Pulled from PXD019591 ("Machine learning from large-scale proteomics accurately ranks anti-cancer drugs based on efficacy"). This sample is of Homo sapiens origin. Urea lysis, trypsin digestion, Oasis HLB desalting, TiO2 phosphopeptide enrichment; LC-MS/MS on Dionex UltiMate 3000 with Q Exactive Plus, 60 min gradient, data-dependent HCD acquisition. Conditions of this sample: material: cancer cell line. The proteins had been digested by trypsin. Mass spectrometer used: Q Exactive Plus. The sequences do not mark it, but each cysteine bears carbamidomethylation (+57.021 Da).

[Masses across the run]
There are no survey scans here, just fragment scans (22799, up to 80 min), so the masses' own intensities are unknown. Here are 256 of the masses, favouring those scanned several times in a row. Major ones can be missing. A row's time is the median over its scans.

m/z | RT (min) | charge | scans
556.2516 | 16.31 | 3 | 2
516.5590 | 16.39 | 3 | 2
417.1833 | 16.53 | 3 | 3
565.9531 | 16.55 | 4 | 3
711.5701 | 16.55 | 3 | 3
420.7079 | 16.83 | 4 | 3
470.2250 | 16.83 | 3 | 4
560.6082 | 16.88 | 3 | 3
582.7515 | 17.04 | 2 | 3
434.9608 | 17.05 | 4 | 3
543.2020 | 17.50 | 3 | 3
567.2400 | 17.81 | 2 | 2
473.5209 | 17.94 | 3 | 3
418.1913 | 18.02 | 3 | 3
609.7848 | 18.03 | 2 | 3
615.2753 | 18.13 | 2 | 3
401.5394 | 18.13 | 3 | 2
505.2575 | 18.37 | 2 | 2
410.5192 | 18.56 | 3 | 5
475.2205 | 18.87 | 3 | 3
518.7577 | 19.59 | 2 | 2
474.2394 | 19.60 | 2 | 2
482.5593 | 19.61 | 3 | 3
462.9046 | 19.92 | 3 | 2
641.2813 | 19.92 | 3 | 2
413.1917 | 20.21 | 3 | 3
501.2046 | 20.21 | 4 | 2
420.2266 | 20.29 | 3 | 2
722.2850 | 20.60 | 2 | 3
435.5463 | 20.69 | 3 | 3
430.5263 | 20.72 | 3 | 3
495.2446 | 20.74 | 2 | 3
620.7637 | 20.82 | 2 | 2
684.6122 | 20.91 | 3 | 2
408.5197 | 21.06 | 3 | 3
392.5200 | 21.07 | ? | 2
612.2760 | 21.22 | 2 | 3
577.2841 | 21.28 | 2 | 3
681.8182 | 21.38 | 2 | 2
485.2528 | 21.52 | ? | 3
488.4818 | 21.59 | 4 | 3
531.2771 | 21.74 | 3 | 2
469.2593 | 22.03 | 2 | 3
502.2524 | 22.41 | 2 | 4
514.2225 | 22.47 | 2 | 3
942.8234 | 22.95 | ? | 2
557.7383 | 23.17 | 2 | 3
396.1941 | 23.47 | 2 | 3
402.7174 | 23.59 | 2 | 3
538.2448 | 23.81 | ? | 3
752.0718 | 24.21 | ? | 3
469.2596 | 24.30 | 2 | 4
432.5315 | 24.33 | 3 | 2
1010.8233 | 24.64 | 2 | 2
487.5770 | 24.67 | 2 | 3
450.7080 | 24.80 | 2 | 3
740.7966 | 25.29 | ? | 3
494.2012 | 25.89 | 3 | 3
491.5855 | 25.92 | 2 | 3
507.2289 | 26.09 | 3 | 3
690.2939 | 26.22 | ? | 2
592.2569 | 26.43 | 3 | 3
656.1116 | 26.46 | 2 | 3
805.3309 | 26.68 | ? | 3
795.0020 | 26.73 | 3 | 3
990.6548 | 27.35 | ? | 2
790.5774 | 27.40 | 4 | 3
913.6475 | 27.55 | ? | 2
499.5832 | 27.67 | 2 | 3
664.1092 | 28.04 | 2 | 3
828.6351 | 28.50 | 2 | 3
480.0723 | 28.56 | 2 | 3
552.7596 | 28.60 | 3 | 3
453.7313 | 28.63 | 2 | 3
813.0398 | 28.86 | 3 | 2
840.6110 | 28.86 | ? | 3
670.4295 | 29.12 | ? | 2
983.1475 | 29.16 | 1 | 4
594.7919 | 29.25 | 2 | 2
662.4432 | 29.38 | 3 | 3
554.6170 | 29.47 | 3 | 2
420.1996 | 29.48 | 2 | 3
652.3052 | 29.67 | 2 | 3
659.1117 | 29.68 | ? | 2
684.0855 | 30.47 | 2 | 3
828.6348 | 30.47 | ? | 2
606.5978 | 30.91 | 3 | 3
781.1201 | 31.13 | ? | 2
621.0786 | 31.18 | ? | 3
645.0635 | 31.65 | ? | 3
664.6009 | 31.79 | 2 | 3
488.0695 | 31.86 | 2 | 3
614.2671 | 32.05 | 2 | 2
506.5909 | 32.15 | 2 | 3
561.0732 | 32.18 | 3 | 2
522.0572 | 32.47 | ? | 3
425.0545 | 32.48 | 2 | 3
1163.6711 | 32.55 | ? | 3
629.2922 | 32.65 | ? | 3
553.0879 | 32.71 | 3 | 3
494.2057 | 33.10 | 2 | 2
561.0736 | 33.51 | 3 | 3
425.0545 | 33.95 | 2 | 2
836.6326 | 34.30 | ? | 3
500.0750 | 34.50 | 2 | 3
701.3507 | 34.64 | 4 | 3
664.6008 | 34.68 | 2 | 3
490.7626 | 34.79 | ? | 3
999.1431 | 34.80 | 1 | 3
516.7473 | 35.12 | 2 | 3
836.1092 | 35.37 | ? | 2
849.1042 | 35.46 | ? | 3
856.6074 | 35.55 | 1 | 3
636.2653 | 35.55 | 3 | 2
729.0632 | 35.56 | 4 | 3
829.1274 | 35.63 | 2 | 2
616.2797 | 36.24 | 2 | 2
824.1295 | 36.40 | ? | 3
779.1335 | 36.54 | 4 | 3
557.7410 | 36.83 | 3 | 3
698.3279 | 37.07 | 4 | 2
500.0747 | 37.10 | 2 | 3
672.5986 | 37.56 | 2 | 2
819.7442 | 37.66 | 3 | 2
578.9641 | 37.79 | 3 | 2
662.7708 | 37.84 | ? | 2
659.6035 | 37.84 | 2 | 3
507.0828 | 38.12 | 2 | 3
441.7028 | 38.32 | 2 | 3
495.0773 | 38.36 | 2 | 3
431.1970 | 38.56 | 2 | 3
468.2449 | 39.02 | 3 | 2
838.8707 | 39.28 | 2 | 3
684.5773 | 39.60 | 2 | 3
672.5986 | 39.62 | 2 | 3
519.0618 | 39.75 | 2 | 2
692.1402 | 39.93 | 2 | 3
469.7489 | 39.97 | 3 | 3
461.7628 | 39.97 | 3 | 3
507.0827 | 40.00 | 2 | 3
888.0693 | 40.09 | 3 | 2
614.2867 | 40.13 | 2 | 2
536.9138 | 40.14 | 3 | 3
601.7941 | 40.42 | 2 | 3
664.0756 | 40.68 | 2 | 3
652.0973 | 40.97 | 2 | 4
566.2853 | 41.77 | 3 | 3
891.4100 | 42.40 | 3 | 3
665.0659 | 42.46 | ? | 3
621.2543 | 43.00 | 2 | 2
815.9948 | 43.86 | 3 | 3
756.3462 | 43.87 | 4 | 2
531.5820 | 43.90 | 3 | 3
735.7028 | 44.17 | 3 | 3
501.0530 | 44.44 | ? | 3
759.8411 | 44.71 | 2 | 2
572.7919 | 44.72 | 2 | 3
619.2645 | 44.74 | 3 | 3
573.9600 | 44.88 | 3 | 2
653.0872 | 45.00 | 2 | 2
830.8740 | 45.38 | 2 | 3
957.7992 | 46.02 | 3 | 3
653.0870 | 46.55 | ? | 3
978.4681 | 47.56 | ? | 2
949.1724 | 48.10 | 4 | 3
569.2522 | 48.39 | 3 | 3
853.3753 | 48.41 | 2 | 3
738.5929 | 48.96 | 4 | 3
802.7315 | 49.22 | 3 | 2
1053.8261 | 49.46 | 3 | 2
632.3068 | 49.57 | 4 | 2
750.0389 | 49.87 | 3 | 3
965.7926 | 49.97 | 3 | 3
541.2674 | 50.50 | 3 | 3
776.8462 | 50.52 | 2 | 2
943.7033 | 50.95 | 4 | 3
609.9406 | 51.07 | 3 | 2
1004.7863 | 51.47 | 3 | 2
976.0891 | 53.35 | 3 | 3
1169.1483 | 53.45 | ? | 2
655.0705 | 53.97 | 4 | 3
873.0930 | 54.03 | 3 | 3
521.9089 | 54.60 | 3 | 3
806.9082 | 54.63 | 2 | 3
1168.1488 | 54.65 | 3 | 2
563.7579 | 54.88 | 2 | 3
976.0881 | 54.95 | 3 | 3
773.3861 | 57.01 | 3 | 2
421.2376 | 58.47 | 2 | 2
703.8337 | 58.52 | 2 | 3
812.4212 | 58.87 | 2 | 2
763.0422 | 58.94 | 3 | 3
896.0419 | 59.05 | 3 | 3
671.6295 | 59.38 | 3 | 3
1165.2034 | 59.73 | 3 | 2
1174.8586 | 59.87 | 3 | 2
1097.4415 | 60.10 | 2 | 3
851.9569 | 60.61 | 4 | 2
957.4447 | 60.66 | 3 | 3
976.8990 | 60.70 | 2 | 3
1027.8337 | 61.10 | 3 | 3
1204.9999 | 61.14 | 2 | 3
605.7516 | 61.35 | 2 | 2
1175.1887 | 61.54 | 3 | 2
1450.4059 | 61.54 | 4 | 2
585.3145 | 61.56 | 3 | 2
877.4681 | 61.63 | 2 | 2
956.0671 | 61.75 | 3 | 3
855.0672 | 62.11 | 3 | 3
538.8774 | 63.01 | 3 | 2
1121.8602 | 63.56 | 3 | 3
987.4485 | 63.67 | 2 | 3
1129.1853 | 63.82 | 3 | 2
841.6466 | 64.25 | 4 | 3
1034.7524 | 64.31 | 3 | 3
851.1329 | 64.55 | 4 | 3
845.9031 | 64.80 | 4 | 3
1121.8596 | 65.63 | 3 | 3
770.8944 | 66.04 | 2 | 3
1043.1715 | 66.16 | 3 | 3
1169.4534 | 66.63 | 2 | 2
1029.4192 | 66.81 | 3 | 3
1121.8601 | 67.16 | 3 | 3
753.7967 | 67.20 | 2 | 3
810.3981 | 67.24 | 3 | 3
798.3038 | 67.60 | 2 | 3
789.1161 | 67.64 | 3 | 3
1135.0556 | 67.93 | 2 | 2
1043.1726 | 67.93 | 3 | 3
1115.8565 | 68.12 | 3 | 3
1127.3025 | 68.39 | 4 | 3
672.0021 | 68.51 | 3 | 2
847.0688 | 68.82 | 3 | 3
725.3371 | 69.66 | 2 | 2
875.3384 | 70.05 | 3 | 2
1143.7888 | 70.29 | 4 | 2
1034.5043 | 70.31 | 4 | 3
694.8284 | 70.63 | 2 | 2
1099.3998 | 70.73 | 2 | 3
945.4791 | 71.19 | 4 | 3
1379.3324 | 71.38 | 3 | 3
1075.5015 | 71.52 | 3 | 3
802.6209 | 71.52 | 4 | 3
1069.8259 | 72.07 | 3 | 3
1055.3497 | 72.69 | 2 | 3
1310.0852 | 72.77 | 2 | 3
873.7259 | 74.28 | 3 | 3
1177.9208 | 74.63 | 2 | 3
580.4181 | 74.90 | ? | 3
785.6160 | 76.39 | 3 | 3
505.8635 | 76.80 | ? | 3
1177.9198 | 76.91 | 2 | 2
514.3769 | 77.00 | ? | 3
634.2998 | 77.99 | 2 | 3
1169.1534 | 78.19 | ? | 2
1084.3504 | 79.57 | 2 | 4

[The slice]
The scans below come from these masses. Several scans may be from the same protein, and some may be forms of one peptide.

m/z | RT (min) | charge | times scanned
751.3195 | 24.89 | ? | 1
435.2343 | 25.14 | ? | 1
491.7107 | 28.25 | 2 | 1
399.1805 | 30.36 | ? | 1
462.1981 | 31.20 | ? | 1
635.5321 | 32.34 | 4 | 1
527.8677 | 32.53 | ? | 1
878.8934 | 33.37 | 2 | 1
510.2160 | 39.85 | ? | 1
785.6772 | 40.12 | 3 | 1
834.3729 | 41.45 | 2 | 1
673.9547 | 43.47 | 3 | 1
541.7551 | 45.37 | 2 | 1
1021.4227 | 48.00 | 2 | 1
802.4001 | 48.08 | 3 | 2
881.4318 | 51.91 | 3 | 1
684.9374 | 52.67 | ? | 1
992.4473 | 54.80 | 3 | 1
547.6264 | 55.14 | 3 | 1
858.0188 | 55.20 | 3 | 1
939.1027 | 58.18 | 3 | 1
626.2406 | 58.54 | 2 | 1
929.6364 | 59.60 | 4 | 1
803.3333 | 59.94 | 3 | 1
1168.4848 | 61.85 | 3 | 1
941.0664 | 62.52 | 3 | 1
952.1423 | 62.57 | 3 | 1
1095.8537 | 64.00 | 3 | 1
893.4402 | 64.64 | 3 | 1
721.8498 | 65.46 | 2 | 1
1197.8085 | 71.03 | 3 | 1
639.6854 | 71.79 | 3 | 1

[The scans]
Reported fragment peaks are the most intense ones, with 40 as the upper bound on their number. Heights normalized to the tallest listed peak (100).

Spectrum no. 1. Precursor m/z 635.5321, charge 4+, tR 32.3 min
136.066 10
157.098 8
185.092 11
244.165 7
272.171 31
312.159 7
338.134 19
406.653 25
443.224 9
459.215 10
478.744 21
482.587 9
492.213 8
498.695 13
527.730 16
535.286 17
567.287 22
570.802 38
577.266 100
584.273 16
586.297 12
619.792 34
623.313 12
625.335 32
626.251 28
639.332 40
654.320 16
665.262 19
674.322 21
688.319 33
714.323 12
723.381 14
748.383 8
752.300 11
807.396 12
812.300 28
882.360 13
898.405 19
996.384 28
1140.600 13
Ions assigned: 244.165 (y2) | 812.300 (y7) | 406.653 (y7++) | 996.384 (y9) | 498.695 (y9++) | 492.213 (b8++) | 527.730 (b9++) | 584.273 (b10++) | 619.792 (b11++) | 688.319 (b12++) | 459.215 (b12+++) | 157.098 (y3-H3PO4++) | 714.323 (y7-H3PO4) | 898.405 (y9-H3PO4) | 748.383 (b7-H3PO4) | 443.224 (b8-H3PO4++) | 478.744 (b9-H3PO4++) | 535.286 (b10-H3PO4++) | 1140.600 (b11-H3PO4) | 570.802 (b11-H3PO4++) | 639.332 (b12-H3PO4++) | 723.381 (b14-H3PO4++) | 185.092 (PS internal)
Best candidate: RHS(ph)ASNLHALAHPAPSPGSCS(ph)PK
Conf.: 0.40
Other contenders: RHSAS(ph)NLHALAHPAPSPGSCS(ph)PK, 0.35; RHS(ph)ASNLHALAHPAPSPGS(ph)CSPK, 0.10; RHSAS(ph)NLHALAHPAPSPGS(ph)CSPK, 0.05
From: mRNA decay activator protein ZFP36L2 (ZFP36L2, P47974)

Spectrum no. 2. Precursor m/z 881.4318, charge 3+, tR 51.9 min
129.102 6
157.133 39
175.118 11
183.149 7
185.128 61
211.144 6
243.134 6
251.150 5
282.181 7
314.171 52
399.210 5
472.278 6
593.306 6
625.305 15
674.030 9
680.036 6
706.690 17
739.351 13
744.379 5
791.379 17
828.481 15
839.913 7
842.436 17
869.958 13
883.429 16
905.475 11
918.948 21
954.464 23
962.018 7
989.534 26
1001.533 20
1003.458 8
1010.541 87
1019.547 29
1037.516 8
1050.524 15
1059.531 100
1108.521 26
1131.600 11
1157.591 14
Ions assigned: 175.118 (y1) | 399.210 (y3) | 625.305 (y5) | 1003.458 (y17++) | 1108.521 (y19++) | 185.128 (b2) | 314.171 (b3) | 791.379 (y7-H3PO4) | 839.913 (y14-H3PO4++) | 883.429 (y15-H3PO4++) | 918.948 (y16-H3PO4++) | 954.464 (y17-H3PO4++) | 1059.531 (y19-H3PO4++) | 828.481 (b16-H3PO4++) | 157.133 (a2) | 183.149 (LP-CO internal) | 211.144 (LP internal) | 243.134 (LE internal) | 282.181 (PLA internal)
Best candidate: ALELPLAASSIPRPRT(ph)PS(ph)PESHR
Conf.: 0.80
Other contenders: ALELPLAASS(ph)IPRPRTPS(ph)PESHR, 0.15
From: Microtubule-associated protein 1S (MAP1S, Q66K74)

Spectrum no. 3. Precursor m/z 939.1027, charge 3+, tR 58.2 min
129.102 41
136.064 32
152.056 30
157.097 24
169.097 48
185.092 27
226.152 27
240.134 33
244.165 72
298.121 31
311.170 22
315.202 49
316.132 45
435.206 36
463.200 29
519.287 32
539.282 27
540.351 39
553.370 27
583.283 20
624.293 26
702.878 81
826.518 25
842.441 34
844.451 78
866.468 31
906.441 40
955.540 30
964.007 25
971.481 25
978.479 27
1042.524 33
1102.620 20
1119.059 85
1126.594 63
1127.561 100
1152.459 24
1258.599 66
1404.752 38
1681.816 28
Ions assigned: 519.287 (y5) | 842.441 (y8) | 971.481 (y9) | 1042.524 (y10) | 1258.599 (y12) | 624.293 (b11-H3PO4++) | 906.441 (parent-H3PO4+++)
Best candidate: VT(ph)PTKESYTEEIVSEAESHVSGISR
Conf.: 0.45
Other contenders: VTPTKES(ph)YTEEIVSEAESHVSGISR, 0.15; VTPTKESYT(ph)EEIVSEAESHVSGISR, 0.10; VTPTKESY(ph)TEEIVSEAESHVSGISR, 0.10
From: Deoxynucleotidyltransferase terminal-interacting protein 2 (DNTTIP2, Q5QJE6), if the peptide is right

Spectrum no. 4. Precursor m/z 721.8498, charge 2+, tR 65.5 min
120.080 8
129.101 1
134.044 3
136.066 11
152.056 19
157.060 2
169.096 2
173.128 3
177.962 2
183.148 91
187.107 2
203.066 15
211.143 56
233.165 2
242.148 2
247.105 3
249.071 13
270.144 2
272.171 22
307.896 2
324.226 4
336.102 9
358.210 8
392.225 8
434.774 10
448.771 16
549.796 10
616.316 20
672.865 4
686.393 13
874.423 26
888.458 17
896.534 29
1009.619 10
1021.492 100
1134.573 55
Ions assigned: 134.044 (y1) | 249.071 (y2) | 336.102 (y3) | 211.143 (b2) | 324.226 (b3) | 874.423 (y8-H3PO4) | 1021.492 (y9-H3PO4) | 1134.573 (y10-H3PO4) | 616.316 (y11-H3PO4++) | 896.534 (b8-H3PO4) | 448.771 (b8-H3PO4++) | 1009.619 (b9-H3PO4) | 183.148 (a2) | 672.865 (parent-H3PO4++) | 203.066 (SD internal) | 358.210 (PIF internal) | 120.080 (immonium F)
Best candidate: LPIFSRLS(ph)ISDD
Conf.: 0.60
Other contenders: LPIFS(ph)RLSISDD, 0.35
From: mRNA decay activator protein ZFP36L2 (ZFP36L2, P47974) (or a close relative)

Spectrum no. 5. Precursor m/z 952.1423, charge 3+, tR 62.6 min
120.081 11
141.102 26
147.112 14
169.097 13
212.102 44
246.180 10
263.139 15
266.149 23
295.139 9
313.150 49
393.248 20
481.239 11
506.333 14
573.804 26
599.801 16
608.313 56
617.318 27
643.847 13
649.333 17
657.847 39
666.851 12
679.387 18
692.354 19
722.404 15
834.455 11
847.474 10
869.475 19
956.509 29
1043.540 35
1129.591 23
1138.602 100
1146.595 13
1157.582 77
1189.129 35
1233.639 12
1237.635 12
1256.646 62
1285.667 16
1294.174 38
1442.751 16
Ions assigned: 147.112 (y1) | 246.180 (y2) | 393.248 (y3) | 506.333 (y4) | 722.404 (y6) | 869.475 (y7) | 956.509 (y8) | 1043.540 (y9) | 1157.582 (y10) | 1256.646 (y11) | 1442.751 (y13) | 1138.602 (y20++) | 1189.129 (y21++) | 1129.591 (y20-H2O++) | 1237.635 (y22-NH3++) | 1285.667 (y23-H2O++) | 169.097 (b2-H3PO4) | 266.149 (b3-H3PO4) | 481.239 (b5-H3PO4) | 847.474 (b8-H3PO4) | 657.847 (b12-H3PO4++) | 212.102 (PN internal) | 295.139 (PNT-H2O internal) | 313.150 (PNT internal) | 679.387 (PNTPLR internal) | 120.081 (immonium F)
Best candidate: S(ph)VPNTPLRPNQQSVVNSSFSELFVK
Conf.: 0.85
Other contenders: SVPNT(ph)PLRPNQQSVVNSSFSELFVK, 0.10
From: Thyroid receptor-interacting protein 11 (TRIP11, Q15643)

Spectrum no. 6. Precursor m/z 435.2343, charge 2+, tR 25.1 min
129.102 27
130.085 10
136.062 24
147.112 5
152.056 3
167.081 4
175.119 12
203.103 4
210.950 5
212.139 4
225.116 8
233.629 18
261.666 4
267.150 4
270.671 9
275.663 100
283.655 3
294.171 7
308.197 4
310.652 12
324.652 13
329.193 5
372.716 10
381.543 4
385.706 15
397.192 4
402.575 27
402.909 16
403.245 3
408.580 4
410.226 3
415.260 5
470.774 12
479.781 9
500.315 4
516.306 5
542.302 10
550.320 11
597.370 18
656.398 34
Ions assigned: 175.119 (y1) | 415.260 (b4) | 212.139 (b2-H2O) | 597.370 (b6-H3PO4)
Best candidate: KTGKIS(ph)R
Conf.: 0.15
Other contenders: KT(ph)GKISR, 0.15
From: Gamma-aminobutyric acid receptor subunit rho-3 (GABRR3, A8MPY1), if the peptide is right

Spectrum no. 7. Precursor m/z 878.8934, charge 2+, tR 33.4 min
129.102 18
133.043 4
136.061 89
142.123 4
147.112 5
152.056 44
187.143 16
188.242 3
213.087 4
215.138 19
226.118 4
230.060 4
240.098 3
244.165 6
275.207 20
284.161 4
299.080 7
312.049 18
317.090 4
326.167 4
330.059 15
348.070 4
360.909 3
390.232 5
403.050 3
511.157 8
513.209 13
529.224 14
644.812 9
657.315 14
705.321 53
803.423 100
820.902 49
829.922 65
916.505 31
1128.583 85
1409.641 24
Ions assigned: 147.112 (y1) | 275.207 (y2) | 390.232 (y3) | 803.423 (y7) | 916.505 (y8) | 1128.583 (y10) | 644.812 (y11++) | 215.138 (b2) | 129.102 (y1-H2O) | 284.161 (b3-H3PO4) | 187.143 (a2) | 213.087 (PD internal) | 326.167 (PDL internal) | 529.224 (PSQTD internal) | 657.315 (PSQTDK internal) | 133.043 (immonium C(cam))
Best candidate: LTS(ph)SCPDLPSQTDKK
Conf.: 0.75
Other contenders: LTSS(ph)CPDLPSQTDKK, 0.20
From: Syntaxin-17 (STX17, P56962)

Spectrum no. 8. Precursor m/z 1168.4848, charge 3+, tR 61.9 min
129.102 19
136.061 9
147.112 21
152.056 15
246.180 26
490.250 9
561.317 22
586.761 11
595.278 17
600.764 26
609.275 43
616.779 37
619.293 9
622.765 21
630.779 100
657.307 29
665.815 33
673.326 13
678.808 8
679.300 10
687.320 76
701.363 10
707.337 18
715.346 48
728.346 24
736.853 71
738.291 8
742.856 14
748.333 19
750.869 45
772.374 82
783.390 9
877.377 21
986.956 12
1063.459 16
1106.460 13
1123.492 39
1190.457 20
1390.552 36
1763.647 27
Ions assigned: -
Best candidate: unassigned

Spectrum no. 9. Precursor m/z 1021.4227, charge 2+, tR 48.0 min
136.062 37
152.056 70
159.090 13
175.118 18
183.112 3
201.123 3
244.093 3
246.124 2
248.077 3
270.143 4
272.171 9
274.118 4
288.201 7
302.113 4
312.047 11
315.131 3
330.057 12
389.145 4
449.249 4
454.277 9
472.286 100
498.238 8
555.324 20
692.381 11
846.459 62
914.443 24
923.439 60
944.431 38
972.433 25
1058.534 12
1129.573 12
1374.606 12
Ions assigned: 175.118 (y1) | 288.201 (y2) | 472.286 (y4) | 944.431 (y8) | 201.123 (b2) | 454.277 (y4-H2O) | 555.324 (y5-H3PO4) | 692.381 (y6-H3PO4) | 846.459 (y8-H3PO4) | 183.112 (b2-H2O) | 270.143 (b3-H2O) | 972.433 (parent-H3PO4++) | 244.093 (DQ internal) | 246.124 (SW-CO internal) | 274.118 (SW internal) | 302.113 (WD internal) | 315.131 (DQA internal) | 389.145 (SWD internal) | 159.090 (immonium W)
Best candidate: LSSWDQAET(ph)PGHT(ph)PSLR
Conf.: 0.65
Other contenders: LSS(ph)WDQAETPGHT(ph)PSLR, 0.15
From: Splicing factor 3B subunit 1 (SF3B1, O75533)

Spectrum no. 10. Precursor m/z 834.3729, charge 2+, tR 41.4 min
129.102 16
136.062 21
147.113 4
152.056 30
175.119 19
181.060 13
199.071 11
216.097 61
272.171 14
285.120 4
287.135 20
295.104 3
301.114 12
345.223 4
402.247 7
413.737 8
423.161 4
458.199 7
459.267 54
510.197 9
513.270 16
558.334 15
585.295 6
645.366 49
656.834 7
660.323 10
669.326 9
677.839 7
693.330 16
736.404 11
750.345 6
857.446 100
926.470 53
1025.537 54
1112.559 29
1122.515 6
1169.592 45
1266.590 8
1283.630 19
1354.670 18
Ions assigned: 175.119 (y1) | 345.223 (y3) | 402.247 (y4) | 459.267 (y5) | 558.334 (y6) | 645.366 (y7) | 857.446 (y9) | 216.097 (b2) | 287.135 (b3) | 458.199 (b5) | 926.470 (y10-H3PO4) | 1025.537 (y11-H3PO4) | 513.270 (y11-H3PO4++) | 1112.559 (y12-H3PO4) | 1169.592 (y13-H3PO4) | 585.295 (y13-H3PO4++) | 1283.630 (y14-H3PO4) | 1354.670 (y15-H3PO4) | 677.839 (y15-H3PO4++) | 199.071 (b2-NH3)
Best candidate: SQANGSVS(ph)PDSVGGGLR
Conf.: 0.99
Other contenders: none
From: Tensin-3 (TNS3, Q68CZ2)

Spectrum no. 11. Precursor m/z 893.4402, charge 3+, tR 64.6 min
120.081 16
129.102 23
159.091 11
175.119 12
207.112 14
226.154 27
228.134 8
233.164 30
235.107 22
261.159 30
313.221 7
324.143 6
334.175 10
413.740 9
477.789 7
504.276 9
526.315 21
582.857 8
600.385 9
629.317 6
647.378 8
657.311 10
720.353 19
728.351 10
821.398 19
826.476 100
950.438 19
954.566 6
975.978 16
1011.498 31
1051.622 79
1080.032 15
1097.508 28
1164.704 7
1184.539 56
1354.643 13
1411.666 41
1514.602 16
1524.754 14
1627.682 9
Ions assigned: 175.119 (y1) | 600.385 (y5) | 826.476 (y7) | 413.740 (y7++) | 954.566 (y8) | 477.789 (y8++) | 1051.622 (y9) | 526.315 (y9++) | 1164.704 (y10) | 582.857 (y10++) | 647.378 (y11++) | 975.978 (y16++) | 1011.498 (y17++) | 1080.032 (y18++) | 235.107 (b2) | 334.175 (b3) | 657.311 (b5) | 728.351 (b6) | 1514.602 (b12) | 1627.682 (b13) | 207.112 (a2) | 629.317 (a5) | 226.154 (PK internal) | 324.143 (WH internal) | 120.081 (immonium F) | 159.091 (immonium W)
Best candidate: SFVWHALDY(ph)ADELPKPEQLAIR
Conf.: 0.99
Other contenders: none
From: E3 SUMO-protein ligase RanBP2 (RANBP2, P49792)
Probably mixed in: LFIGGLSFETTDESLR (2+), giving 261.159 (b2) | 504.276 (y4) | 720.353 (y6) | 821.398 (y7) | 950.438 (y8) | 1097.508 (y9) | 1184.539 (y10) | 1354.643 (y12) | 1411.666 (y13) | 1524.754 (y14)

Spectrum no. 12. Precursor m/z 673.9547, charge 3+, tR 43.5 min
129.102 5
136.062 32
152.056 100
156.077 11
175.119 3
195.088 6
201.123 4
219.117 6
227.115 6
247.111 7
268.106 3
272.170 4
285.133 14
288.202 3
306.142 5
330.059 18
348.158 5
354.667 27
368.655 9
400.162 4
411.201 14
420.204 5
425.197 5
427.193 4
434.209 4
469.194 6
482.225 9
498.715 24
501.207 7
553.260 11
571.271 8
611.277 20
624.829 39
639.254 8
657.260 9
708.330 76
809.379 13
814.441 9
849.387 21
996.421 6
Ions assigned: 156.077 (y1) | 227.115 (y2) | 427.193 (y4) | 611.277 (y6) | 306.142 (y6++) | 708.330 (y7) | 354.667 (y7++) | 809.379 (y8) | 285.133 (b2) | 400.162 (b3) | 501.207 (b4) | 657.260 (b6-H3PO4) | 348.158 (M(ox)VT internal) | 482.225 (PPSAE internal) | 553.260 (PPSAEA internal)
Best candidate: FHDTSS(ph)PLM(ox)VTPPSAEAH
Conf.: 0.75
Other contenders: FHDTS(ph)SPLM(ox)VTPPSAEAH, 0.25
From: Epidermal growth factor receptor substrate 15-like 1 (EPS15L1, Q9UBC2)

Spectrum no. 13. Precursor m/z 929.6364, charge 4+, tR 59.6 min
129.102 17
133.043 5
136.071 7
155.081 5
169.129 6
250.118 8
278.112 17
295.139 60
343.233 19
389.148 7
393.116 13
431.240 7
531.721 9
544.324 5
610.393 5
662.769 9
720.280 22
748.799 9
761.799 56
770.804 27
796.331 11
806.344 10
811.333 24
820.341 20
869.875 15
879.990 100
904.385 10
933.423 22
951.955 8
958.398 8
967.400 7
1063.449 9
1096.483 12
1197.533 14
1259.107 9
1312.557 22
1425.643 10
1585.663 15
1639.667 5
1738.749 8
Ions assigned: 431.240 (y3) | 544.324 (y4) | 933.423 (y7) | 1096.483 (y8) | 1197.533 (y9) | 1312.557 (y10) | 1425.643 (y11) | 1585.663 (y12) | 393.116 (b3) | 129.102 (y1-H2O) | 295.139 (b3-H3PO4) | 967.400 (b17-H3PO4++) | 389.148 (CLD internal) | 133.043 (immonium C(cam))
Best candidate: S(ph)PQPPVEEEDEHFDDTVVCLDTYNCDLHFK
Conf.: 0.90
Other contenders: none
From: Heterogeneous nuclear ribonucleoprotein U (HNRNPU, Q00839)

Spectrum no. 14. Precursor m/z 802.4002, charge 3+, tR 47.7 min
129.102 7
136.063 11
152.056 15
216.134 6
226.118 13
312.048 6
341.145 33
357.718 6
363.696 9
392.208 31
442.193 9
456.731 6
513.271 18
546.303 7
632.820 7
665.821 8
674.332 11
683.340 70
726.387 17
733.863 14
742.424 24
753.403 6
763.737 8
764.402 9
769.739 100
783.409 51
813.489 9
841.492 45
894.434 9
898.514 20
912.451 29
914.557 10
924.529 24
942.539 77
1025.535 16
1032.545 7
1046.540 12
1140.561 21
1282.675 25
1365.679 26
Ions assigned: 546.303 (b4) | 742.424 (b6) | 841.492 (b7) | 942.539 (b8) | 1282.675 (b11) | 1046.540 (b19++) | 129.102 (y1-H2O) | 216.134 (y2-H3PO4) | 726.387 (y7-H3PO4) | 363.696 (y7-H3PO4++) | 783.409 (y8-H3PO4) | 392.208 (y8-H3PO4++) | 912.451 (y9-H3PO4) | 456.731 (y9-H3PO4++) | 1025.535 (y10-H3PO4) | 513.271 (y10-H3PO4++) | 1140.561 (y11-H3PO4) | 1365.679 (y13-H3PO4) | 683.340 (y13-H3PO4++) | 733.863 (y14-H3PO4++) | 924.529 (b8-H2O) | 769.739 (parent-H3PO4+++) | 226.118 (PQ internal) | 341.145 (PQD internal) | 442.193 (TPQD internal)
Best candidate: FLREPVVTPQDLEGPGRAES(ph)K
Conf.: 0.99
Other contenders: none
From: Microtubule-associated protein 1S (MAP1S, Q66K74)

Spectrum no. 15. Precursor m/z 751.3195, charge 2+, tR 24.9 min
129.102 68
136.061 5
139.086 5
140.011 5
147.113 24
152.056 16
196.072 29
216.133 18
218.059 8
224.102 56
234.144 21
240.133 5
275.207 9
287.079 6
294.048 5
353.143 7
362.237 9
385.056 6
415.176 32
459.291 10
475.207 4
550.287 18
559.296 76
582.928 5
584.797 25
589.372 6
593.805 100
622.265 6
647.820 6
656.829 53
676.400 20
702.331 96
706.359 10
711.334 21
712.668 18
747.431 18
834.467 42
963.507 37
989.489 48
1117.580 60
Ions assigned: 147.113 (y1) | 275.207 (y2) | 362.237 (y3) | 589.372 (y6) | 676.400 (y7) | 747.431 (y8) | 834.467 (y9) | 963.507 (y10) | 1117.580 (y12) | 559.296 (y12++) | 218.059 (b2) | 385.056 (b3) | 129.102 (y1-H2O) | 550.287 (y12-H2O++) | 593.805 (y13-H3PO4++) | 287.079 (b3-H3PO4) | 702.331 (parent-H3PO4++) | 216.133 (SK internal)
Best candidate: GCS(ph)PGESASGGLSKK
Conf.: 0.99
Other contenders: none
From: BCL11 transcription factor A (BCL11A, Q9H165)

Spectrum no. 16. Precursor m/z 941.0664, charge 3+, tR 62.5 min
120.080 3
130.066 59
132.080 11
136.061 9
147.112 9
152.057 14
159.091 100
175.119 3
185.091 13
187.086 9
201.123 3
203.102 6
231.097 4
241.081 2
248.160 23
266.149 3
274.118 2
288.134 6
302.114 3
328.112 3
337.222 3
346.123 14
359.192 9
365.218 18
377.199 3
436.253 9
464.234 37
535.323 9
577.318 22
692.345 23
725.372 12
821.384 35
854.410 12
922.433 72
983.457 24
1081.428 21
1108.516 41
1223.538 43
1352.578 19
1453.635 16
Ions assigned: 147.112 (y1) | 248.160 (y2) | 377.199 (y3) | 464.234 (y4) | 577.318 (y5) | 692.345 (y6) | 821.384 (y7) | 922.433 (y8) | 1108.516 (y9) | 1223.538 (y10) | 1352.578 (y11) | 1453.635 (y12) | 1081.428 (b9) | 359.192 (y3-H2O) | 725.372 (b7-H3PO4) | 854.410 (b8-H3PO4) | 983.457 (b9-H3PO4) | 185.091 (TT-H2O internal) | 201.123 (LS internal) | 203.102 (TT internal) | 231.097 (TE internal) | 274.118 (DW-CO internal) | 288.134 (WT internal) | 302.114 (DW internal) | 328.112 (TED-H2O internal) | 346.123 (TED internal) | 159.091 (immonium W)
Best candidate: GAWKNS(ph)VEEWTTEDWTEDLSETK
Conf.: 0.99
Other contenders: none
From: Ubiquitin-associated protein 2 (UBAP2, Q5T6F2)

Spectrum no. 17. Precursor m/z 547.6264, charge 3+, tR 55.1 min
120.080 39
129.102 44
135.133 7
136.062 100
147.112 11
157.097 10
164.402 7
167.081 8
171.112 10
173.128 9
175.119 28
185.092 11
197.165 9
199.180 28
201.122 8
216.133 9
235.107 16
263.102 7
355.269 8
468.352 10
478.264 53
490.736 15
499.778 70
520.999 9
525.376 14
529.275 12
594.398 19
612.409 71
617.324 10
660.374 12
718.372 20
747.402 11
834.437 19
Ions assigned: 147.112 (y1) | 478.264 (y4) | 355.269 (b3) | 468.352 (b4) | 525.376 (b5) | 612.409 (b6) | 129.102 (y1-H2O) | 216.133 (y2-H2O) | 660.374 (y6-H3PO4) | 747.402 (y7-H3PO4) | 834.437 (y8-H3PO4) | 594.398 (b6-H2O) | 120.080 (immonium F)
Best candidate: KLLLGSPSSLS(ph)PFSK
Conf.: 0.90
Other contenders: KLLLGSPSS(ph)LSPFSK, 0.05
From: BCL11 transcription factor A (BCL11A, Q9H165)

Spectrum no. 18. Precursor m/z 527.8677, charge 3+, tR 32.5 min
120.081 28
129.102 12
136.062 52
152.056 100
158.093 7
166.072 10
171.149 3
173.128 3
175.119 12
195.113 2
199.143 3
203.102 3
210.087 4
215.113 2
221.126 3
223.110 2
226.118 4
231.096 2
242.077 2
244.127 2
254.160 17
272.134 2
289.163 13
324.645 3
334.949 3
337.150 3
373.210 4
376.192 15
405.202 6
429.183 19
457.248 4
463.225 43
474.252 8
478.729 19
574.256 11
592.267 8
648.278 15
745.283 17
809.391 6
Ions assigned: 175.119 (y1) | 289.163 (y3) | 376.192 (y4) | 463.225 (y5) | 592.267 (y6) | 244.127 (b2) | 158.093 (y1-NH3) | 215.113 (y2-NH3) | 272.134 (y3-NH3) | 223.110 (y5-H2O++) | 574.256 (y6-H2O) | 226.118 (b2-H2O) | 745.283 (b7-H3PO4) | 120.081 (immonium F)
Best candidate: DKMEGS(ph)DFESSGGR
Conf.: 0.98
Other contenders: none
From: Inhibitor of growth protein 5 (ING5, Q8WYH8)

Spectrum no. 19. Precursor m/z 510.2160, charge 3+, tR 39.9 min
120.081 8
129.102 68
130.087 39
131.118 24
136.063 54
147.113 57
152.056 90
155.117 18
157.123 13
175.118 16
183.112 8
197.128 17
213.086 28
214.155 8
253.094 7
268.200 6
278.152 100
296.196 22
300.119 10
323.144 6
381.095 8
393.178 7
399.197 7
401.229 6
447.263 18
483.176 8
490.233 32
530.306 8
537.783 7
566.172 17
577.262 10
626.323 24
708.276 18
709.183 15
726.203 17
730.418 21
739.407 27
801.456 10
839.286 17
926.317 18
Ions assigned: 147.113 (y1) | 278.152 (y2) | 393.178 (y3) | 490.233 (y4) | 577.262 (y5) | 708.276 (y11++) | 839.286 (b6) | 129.102 (y1-H2O) | 130.087 (y1-NH3) | 300.119 (SPD internal) | 323.144 (ANH internal) | 483.176 (CANH internal) | 566.172 (ANHY(ph) internal)
Best candidate: ICANHY(ph)ISPDMK
Conf.: 0.95
Other contenders: none
From: E3 SUMO-protein ligase RanBP2 (RANBP2, P49792)

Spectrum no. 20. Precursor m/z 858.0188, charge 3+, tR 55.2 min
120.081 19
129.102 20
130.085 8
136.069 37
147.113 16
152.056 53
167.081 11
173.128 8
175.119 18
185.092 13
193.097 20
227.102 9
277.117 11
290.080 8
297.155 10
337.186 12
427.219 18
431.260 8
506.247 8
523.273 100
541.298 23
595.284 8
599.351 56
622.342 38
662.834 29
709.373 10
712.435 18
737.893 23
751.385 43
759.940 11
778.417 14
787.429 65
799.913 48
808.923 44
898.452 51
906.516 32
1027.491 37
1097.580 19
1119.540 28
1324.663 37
Ions assigned: 175.119 (y1) | 523.273 (y4) | 622.342 (y5) | 751.385 (y6) | 898.452 (y7) | 1027.491 (y8) | 1324.663 (y11) | 662.834 (y11++) | 506.247 (y4-NH3) | 193.097 (a2) | 427.219 (EPSL internal) | 120.081 (immonium F)
Best candidate: GYNS(ph)DDNLCEPSLEFEVPNHR
Conf.: 0.45
Other contenders: GY(ph)NSDDNLCEPSLEFEVPNHR, 0.40
From: Protein Daple (CCDC88C, Q9P219)

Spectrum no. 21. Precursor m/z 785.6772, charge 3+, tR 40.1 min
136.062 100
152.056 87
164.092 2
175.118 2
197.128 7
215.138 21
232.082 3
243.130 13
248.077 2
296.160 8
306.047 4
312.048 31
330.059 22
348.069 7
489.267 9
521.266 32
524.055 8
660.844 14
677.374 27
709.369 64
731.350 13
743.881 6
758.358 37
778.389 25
Ions assigned: 175.118 (y1) | 731.350 (y6) | 521.266 (y9++) | 758.358 (y13++) | 243.130 (b2) | 489.267 (y9-CH4SO++) | 660.844 (y12-H3PO4++) | 709.369 (y13-H3PO4++) | 296.160 (b3-H2O) | 215.138 (a2)
Best candidate: ELAGNTSS(ph)PPLS(ph)PGRPSPM(ox)QR
Conf.: 0.70
Other contenders: ELAGNT(ph)SSPPLS(ph)PGRPSPM(ox)QR, 0.10; ELAGNTS(ph)SPPLS(ph)PGRPSPM(ox)QR, 0.10
From: BCL11 transcription factor A (BCL11A, Q9H165)

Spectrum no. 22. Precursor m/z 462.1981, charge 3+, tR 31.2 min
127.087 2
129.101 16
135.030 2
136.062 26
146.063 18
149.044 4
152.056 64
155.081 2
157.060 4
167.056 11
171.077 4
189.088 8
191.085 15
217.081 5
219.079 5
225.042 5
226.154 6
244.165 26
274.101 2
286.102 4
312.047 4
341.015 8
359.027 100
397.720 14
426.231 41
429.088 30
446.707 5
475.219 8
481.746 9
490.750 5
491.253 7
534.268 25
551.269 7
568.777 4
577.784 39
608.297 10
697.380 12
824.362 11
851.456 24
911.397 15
Ions assigned: 244.165 (y2) | 446.707 (y7++) | 475.219 (y8++) | 219.079 (b2) | 129.101 (y1-H2O) | 226.154 (y2-H2O) | 697.380 (y6-H3PO4) | 397.720 (y7-H3PO4++) | 851.456 (y8-H3PO4) | 426.231 (y8-H3PO4++) | 490.750 (y9-H3PO4++) | 534.268 (y10-H3PO4++) | 577.784 (y11-H3PO4++) | 824.362 (b8-H2O) | 191.085 (a2) | 274.101 (SEG internal) | 491.253 (y9-H3PO4++ iso1)
Best candidate: MSSEGPPRMS(ph)PK via the M+1 peak
Conf.: 0.90
Other contenders: none
From: Ataxin-2 (ATXN2, Q99700)

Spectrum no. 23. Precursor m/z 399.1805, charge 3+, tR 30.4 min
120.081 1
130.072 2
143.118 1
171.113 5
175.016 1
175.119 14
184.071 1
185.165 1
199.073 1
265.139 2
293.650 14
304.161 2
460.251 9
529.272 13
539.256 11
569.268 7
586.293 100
Ions assigned: 175.119 (y1) | 529.272 (y5) | 265.139 (y5++) | 586.293 (y6) | 293.650 (y6++) | 569.268 (y6-NH3)
Best candidate: GM(ox)PGHNGEAGPR
Conf.: 0.35
Other contenders: none
From: Collagen alpha-1(X) chain (COL10A1, Q03692), if the peptide is right

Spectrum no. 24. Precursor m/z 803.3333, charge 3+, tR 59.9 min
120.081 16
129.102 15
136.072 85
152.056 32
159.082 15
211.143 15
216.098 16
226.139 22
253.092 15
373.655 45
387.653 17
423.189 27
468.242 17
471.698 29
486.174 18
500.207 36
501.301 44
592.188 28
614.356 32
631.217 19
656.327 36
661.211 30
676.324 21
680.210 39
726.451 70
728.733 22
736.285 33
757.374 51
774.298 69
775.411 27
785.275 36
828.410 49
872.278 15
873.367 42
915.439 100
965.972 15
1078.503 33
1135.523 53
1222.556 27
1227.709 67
Ions assigned: 468.242 (y4) | 656.327 (y6) | 757.374 (y7) | 828.410 (y8) | 915.439 (y9) | 1078.503 (y10) | 1135.523 (y11) | 1222.556 (y12) | 592.188 (b5) | 872.278 (b7) | 486.174 (b8++) | 129.102 (y1-H2O) | 661.211 (b6-H3PO4) | 774.298 (b7-H3PO4) | 387.653 (b7-H3PO4++) | 873.367 (b8-H3PO4) | 216.098 (SGA internal) | 423.189 (YSAT internal) | 120.081 (immonium F)
Best candidate: HGS(ph)MVS(ph)LVSGASGYSATSTSSFK
Conf.: 0.99
Other contenders: none
From: Ceramide transfer protein (CERT1, Q9Y5P4)

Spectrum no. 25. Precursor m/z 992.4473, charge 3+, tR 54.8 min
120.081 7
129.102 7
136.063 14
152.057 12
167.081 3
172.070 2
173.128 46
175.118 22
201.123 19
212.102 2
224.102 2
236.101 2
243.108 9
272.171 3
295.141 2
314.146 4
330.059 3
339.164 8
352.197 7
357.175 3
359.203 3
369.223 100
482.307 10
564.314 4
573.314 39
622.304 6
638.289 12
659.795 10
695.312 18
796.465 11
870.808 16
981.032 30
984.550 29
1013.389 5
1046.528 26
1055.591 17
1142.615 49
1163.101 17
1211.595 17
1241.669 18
Ions assigned: 175.118 (y1) | 272.171 (y2) | 369.223 (y3) | 482.307 (y4) | 796.465 (y7) | 984.550 (y9) | 1055.591 (y10) | 1142.615 (y11) | 201.123 (b2) | 352.197 (y3-NH3) | 981.032 (y20-H3PO4++) | 357.175 (b4-H3PO4) | 173.128 (a2)
Best candidate: TVSS(ph)PPT(ph)SPRPGS(ph)AATVSASTSNIIPPR
Conf.: 0.25
Other contenders: TVS(ph)S(ph)PPTSPRPGS(ph)AATVSASTSNIIPPR, 0.15; TVSS(ph)PPT(ph)S(ph)PRPGSAATVSASTSNIIPPR, 0.10; TVS(ph)SPPT(ph)SPRPGS(ph)AATVSASTSNIIPPR, 0.10
From: Signal recognition particle subunit SRP72 (SRP72, O76094), if the peptide is right

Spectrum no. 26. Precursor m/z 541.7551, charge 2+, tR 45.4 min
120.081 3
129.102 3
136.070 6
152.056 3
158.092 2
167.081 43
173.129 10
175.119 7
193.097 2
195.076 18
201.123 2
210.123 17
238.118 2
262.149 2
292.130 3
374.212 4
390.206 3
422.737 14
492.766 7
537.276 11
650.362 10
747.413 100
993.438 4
Ions assigned: 175.119 (y1) | 262.149 (y2) | 390.206 (y3) | 537.276 (y4) | 650.362 (y5) | 747.413 (y6) | 374.212 (y6++) | 422.737 (y7++) | 158.092 (y1-NH3) | 238.118 (b3-H3PO4) | 492.766 (parent-H3PO4++) | 120.081 (immonium F)
Best candidate: AS(ph)PPLFQSR
Conf.: 0.99
Other contenders: none
From: Period circadian protein homolog 2 (PER2, O15055)

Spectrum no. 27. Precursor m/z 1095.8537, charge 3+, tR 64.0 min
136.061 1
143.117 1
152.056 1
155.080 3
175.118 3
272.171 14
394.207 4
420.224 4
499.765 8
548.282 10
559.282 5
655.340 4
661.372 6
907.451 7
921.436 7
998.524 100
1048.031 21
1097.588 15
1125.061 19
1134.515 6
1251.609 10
Ions assigned: 175.118 (y1) | 272.171 (y2) | 559.282 (y5) | 998.524 (y10) | 499.765 (y10++) | 1097.588 (y11) | 1048.031 (y21++) | 1125.061 (y23++) | 655.340 (y6-NH3) | 155.080 (PG internal) | 394.207 (PPAQ internal) | 420.224 (PGPPA internal) | 548.282 (PGPPAQ internal)
Best candidate: QSS(ph)PSTNAALPGPPAQLMDSSAVPGTALGTEPR
Conf.: 0.35
Other contenders: QS(ph)SPSTNAALPGPPAQLMDSSAVPGTALGTEPR, 0.10; QSSPS(ph)TNAALPGPPAQLMDSSAVPGTALGTEPR, 0.10
From: Helicase ARIP4 (RAD54L2, Q9Y4B4), if the peptide is right

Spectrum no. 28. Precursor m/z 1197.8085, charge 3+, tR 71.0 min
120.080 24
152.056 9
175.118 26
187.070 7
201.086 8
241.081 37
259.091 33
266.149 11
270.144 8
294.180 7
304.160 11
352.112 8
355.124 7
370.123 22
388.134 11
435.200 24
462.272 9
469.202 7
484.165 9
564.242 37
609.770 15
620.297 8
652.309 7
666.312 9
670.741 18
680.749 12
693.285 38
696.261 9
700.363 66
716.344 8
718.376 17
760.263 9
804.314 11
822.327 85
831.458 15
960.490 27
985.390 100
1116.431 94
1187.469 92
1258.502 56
Ions assigned: 175.118 (y1) | 304.160 (y2) | 435.200 (y3) | 564.242 (y4) | 693.285 (y5) | 822.327 (y6) | 985.390 (y7) | 1116.431 (y8) | 1187.469 (y9) | 1258.502 (y10) | 804.314 (y6-H2O) | 270.144 (b3-H2O) | 718.376 (b7-H3PO4) | 831.458 (b8-H3PO4) | 187.070 (EG internal) | 201.086 (EA internal) | 241.081 (EE-H2O internal) | 259.091 (EE internal) | 370.123 (EEE-H2O internal) | 388.134 (EEE internal) | 120.080 (immonium F)
Best candidate: ISSLS(ph)FTLEEEEEGGEEEEEAAMYEEEMER
Conf.: 0.30
Other contenders: ISS(ph)LSFTLEEEEEGGEEEEEAAMYEEEMER, 0.25; IS(ph)SLSFTLEEEEEGGEEEEEAAMYEEEMER, 0.20; ISSLSFT(ph)LEEEEEGGEEEEEAAMYEEEMER, 0.10
From: Protein FAM50A (FAM50A, Q14320)

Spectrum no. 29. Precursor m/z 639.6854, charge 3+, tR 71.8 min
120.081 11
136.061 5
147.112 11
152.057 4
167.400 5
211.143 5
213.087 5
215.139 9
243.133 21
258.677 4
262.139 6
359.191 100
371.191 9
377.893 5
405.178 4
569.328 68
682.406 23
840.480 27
Ions assigned: 147.112 (y1) | 262.139 (y2) | 359.191 (y3) | 569.328 (y5) | 682.406 (y6) | 840.480 (y8) | 243.133 (b2) | 371.191 (b3) | 215.139 (a2) | 211.143 (IP internal) | 213.087 (PD internal) | 405.178 (EQF internal) | 120.081 (immonium F)
Best candidate: LEQFVSILM(ox)ASIPLPDK
Conf.: 0.99
Other contenders: none
From: Purine nucleoside phosphorylase (PNP, P00491)

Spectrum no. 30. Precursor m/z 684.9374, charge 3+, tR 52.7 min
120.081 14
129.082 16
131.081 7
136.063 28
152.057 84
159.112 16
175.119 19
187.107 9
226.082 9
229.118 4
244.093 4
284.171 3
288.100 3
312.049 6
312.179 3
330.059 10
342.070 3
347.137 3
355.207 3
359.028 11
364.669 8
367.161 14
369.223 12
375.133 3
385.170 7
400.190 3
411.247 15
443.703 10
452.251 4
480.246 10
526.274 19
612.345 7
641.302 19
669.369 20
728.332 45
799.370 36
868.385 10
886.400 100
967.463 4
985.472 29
Ions assigned: 175.119 (y1) | 312.179 (y2) | 411.247 (y3) | 526.274 (y4) | 641.302 (y5) | 728.332 (y6) | 364.669 (y6++) | 799.370 (y7) | 400.190 (y7++) | 886.400 (y8) | 443.703 (y8++) | 985.472 (y9) | 342.070 (b3) | 868.385 (y8-H2O) | 967.463 (y9-H2O) | 244.093 (b3-H3PO4) | 375.133 (b4-H3PO4) | 159.112 (VS-CO internal) | 187.107 (VS internal) | 229.118 (ID internal)
Best candidate: SS(ph)SMS(ph)SIDLVSASDDVHR
Conf.: 0.20
Other contenders: SS(ph)SMSS(ph)IDLVSASDDVHR, 0.20; SSS(ph)MSS(ph)IDLVSASDDVHR, 0.20; SSS(ph)MS(ph)SIDLVSASDDVHR, 0.20
From: Ceramide transfer protein (CERT1, Q9Y5P4), if the peptide is right

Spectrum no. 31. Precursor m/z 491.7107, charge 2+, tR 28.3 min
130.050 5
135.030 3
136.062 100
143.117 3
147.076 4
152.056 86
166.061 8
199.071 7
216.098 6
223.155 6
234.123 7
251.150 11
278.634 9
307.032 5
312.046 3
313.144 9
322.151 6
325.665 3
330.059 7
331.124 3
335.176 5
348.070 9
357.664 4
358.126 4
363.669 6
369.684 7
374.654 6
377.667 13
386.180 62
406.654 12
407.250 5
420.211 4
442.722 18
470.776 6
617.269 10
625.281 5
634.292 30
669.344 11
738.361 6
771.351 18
Ions assigned: 147.076 (y1) | 251.150 (b2) | 407.250 (b3) | 669.344 (b5) | 335.176 (b5++) | 130.050 (y1-NH3) | 216.098 (y2-H3PO4) | 331.124 (y3-H3PO4) | 634.292 (y5-H3PO4) | 358.126 (y5-NH3++) | 771.351 (y6-H3PO4) | 386.180 (y6-H3PO4++) | 738.361 (b6-H3PO4) | 369.684 (b6-H3PO4++) | 223.155 (a2) | 442.722 (parent-H3PO4++)
Best candidate: LHRFDS(ph)Q
Conf.: 0.99
Other contenders: none
From: Rhomboid-related protein 4 (RHBDD1, Q8TEB9)

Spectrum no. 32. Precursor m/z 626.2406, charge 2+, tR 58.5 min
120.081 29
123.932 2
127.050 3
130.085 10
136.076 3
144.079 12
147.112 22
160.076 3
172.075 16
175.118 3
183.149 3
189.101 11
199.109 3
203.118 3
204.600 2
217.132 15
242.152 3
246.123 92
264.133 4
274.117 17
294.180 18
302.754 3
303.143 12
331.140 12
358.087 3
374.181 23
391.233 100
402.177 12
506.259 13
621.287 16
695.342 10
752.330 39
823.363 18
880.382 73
Ions assigned: 147.112 (y1) | 294.180 (y2) | 391.233 (y3) | 506.259 (y4) | 621.287 (y5) | 752.330 (y6) | 823.363 (y7) | 880.382 (y8) | 130.085 (y1-NH3) | 127.050 (b2-H3PO4) | 274.117 (b3-H3PO4) | 331.140 (b4-H3PO4) | 402.177 (b5-H3PO4) | 120.081 (immonium F)
Best candidate: GS(ph)FGAMDDPFK
Conf.: 0.99
Other contenders: none
From: Epidermal growth factor receptor substrate 15-like 1 (EPS15L1, Q9UBC2)

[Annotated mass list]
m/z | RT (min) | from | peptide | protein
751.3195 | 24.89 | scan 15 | GCS(ph)PGESASGGLSKK | BCL11A
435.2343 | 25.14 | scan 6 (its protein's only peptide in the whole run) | KTGKIS(ph)R (only a guess) | GABRR3, if the peptide is right (rests on one peptide)
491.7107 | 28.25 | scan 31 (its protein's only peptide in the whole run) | LHRFDS(ph)Q | RHBDD1 (rests on one peptide)
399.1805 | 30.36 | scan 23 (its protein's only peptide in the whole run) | GM(ox)PGHNGEAGPR (only a guess) | COL10A1, if the peptide is right (rests on one peptide)
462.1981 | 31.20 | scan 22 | MSSEGPPRMS(ph)PK via the M+1 peak | ATXN2
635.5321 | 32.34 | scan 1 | RHS(ph)ASNLHALAHPAPSPGSCS(ph)PK (site uncertain) | ZFP36L2
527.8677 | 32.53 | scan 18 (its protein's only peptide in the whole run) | DKMEGS(ph)DFESSGGR | ING5 (rests on one peptide)
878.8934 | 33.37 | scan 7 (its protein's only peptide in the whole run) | LTS(ph)SCPDLPSQTDKK (site uncertain) | STX17 (rests on one peptide)
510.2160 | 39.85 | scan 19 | ICANHY(ph)ISPDMK | RANBP2
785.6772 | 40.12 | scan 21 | ELAGNTSS(ph)PPLS(ph)PGRPSPM(ox)QR (site uncertain) | BCL11A
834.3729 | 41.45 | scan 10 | SQANGSVS(ph)PDSVGGGLR | TNS3
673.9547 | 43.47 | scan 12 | FHDTSS(ph)PLM(ox)VTPPSAEAH (site uncertain) | EPS15L1
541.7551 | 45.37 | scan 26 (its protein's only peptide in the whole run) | AS(ph)PPLFQSR | PER2 (rests on one peptide)
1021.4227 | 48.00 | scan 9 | LSSWDQAET(ph)PGHT(ph)PSLR (site uncertain) | SF3B1
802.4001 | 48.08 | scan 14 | FLREPVVTPQDLEGPGRAES(ph)K | MAP1S
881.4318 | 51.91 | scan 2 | ALELPLAASSIPRPRT(ph)PS(ph)PESHR (site uncertain) | MAP1S
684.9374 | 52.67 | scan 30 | SS(ph)SMS(ph)SIDLVSASDDVHR (only a guess) | CERT1, if the peptide is right
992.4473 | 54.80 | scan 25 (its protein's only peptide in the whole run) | TVSS(ph)PPT(ph)SPRPGS(ph)AATVSASTSNIIPPR (only a guess) | SRP72, if the peptide is right (rests on one peptide)
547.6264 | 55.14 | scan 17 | KLLLGSPSSLS(ph)PFSK (site uncertain) | BCL11A
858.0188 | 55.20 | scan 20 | GYNS(ph)DDNLCEPSLEFEVPNHR (site uncertain) | CCDC88C
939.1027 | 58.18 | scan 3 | VT(ph)PTKESYTEEIVSEAESHVSGISR (only a guess) | DNTTIP2, if the peptide is right
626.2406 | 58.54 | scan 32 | GS(ph)FGAMDDPFK | EPS15L1
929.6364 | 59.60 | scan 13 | S(ph)PQPPVEEEDEHFDDTVVCLDTYNCDLHFK | HNRNPU
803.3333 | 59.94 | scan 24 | HGS(ph)MVS(ph)LVSGASGYSATSTSSFK | CERT1
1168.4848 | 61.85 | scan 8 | unknown | -
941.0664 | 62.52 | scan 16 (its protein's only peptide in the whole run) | GAWKNS(ph)VEEWTTEDWTEDLSETK | UBAP2 (rests on one peptide)
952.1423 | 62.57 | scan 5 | S(ph)VPNTPLRPNQQSVVNSSFSELFVK (site uncertain) | TRIP11
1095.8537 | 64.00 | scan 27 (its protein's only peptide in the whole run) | QSS(ph)PSTNAALPGPPAQLMDSSAVPGTALGTEPR (only a guess) | RAD54L2, if the peptide is right (rests on one peptide)
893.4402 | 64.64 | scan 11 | SFVWHALDY(ph)ADELPKPEQLAIR | RANBP2
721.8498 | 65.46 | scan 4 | LPIFSRLS(ph)ISDD (site uncertain) | ZFP36L2 (or a close relative)
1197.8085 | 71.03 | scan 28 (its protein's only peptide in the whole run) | ISSLS(ph)FTLEEEEEGGEEEEEAAMYEEEMER (site uncertain) | FAM50A (rests on one peptide)
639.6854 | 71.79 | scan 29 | LEQFVSILM(ox)ASIPLPDK | PNP

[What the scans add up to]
- Scans 1 and 4: 2 peptides of mRNA decay activator protein ZFP36L2 (ZFP36L2, P47974). These scans cover residues 55-77 and 483-494 of its 494 residues. 1 of the peptides could also come from a close relative.
- Scans 2 and 14: 2 peptides of Microtubule-associated protein 1S (MAP1S, Q66K74). These scans cover residues 453-473 and 623-645 of its 1059 residues.
- Scans 11 and 19: 2 peptides of E3 SUMO-protein ligase RanBP2 (RANBP2, P49792). These scans cover residues 1242-1253 and 1263-1284 of its 3224 residues.
- Scans 12 and 32: 2 peptides of Epidermal growth factor receptor substrate 15-like 1 (EPS15L1, Q9UBC2). These scans cover residues 103-120 and 592-602 of its 864 residues.
- Scans 15, 17 and 21: 3 peptides of BCL11 transcription factor A (BCL11A, Q9H165). These scans cover residues 321-341 and 606-634 of its 835 residues.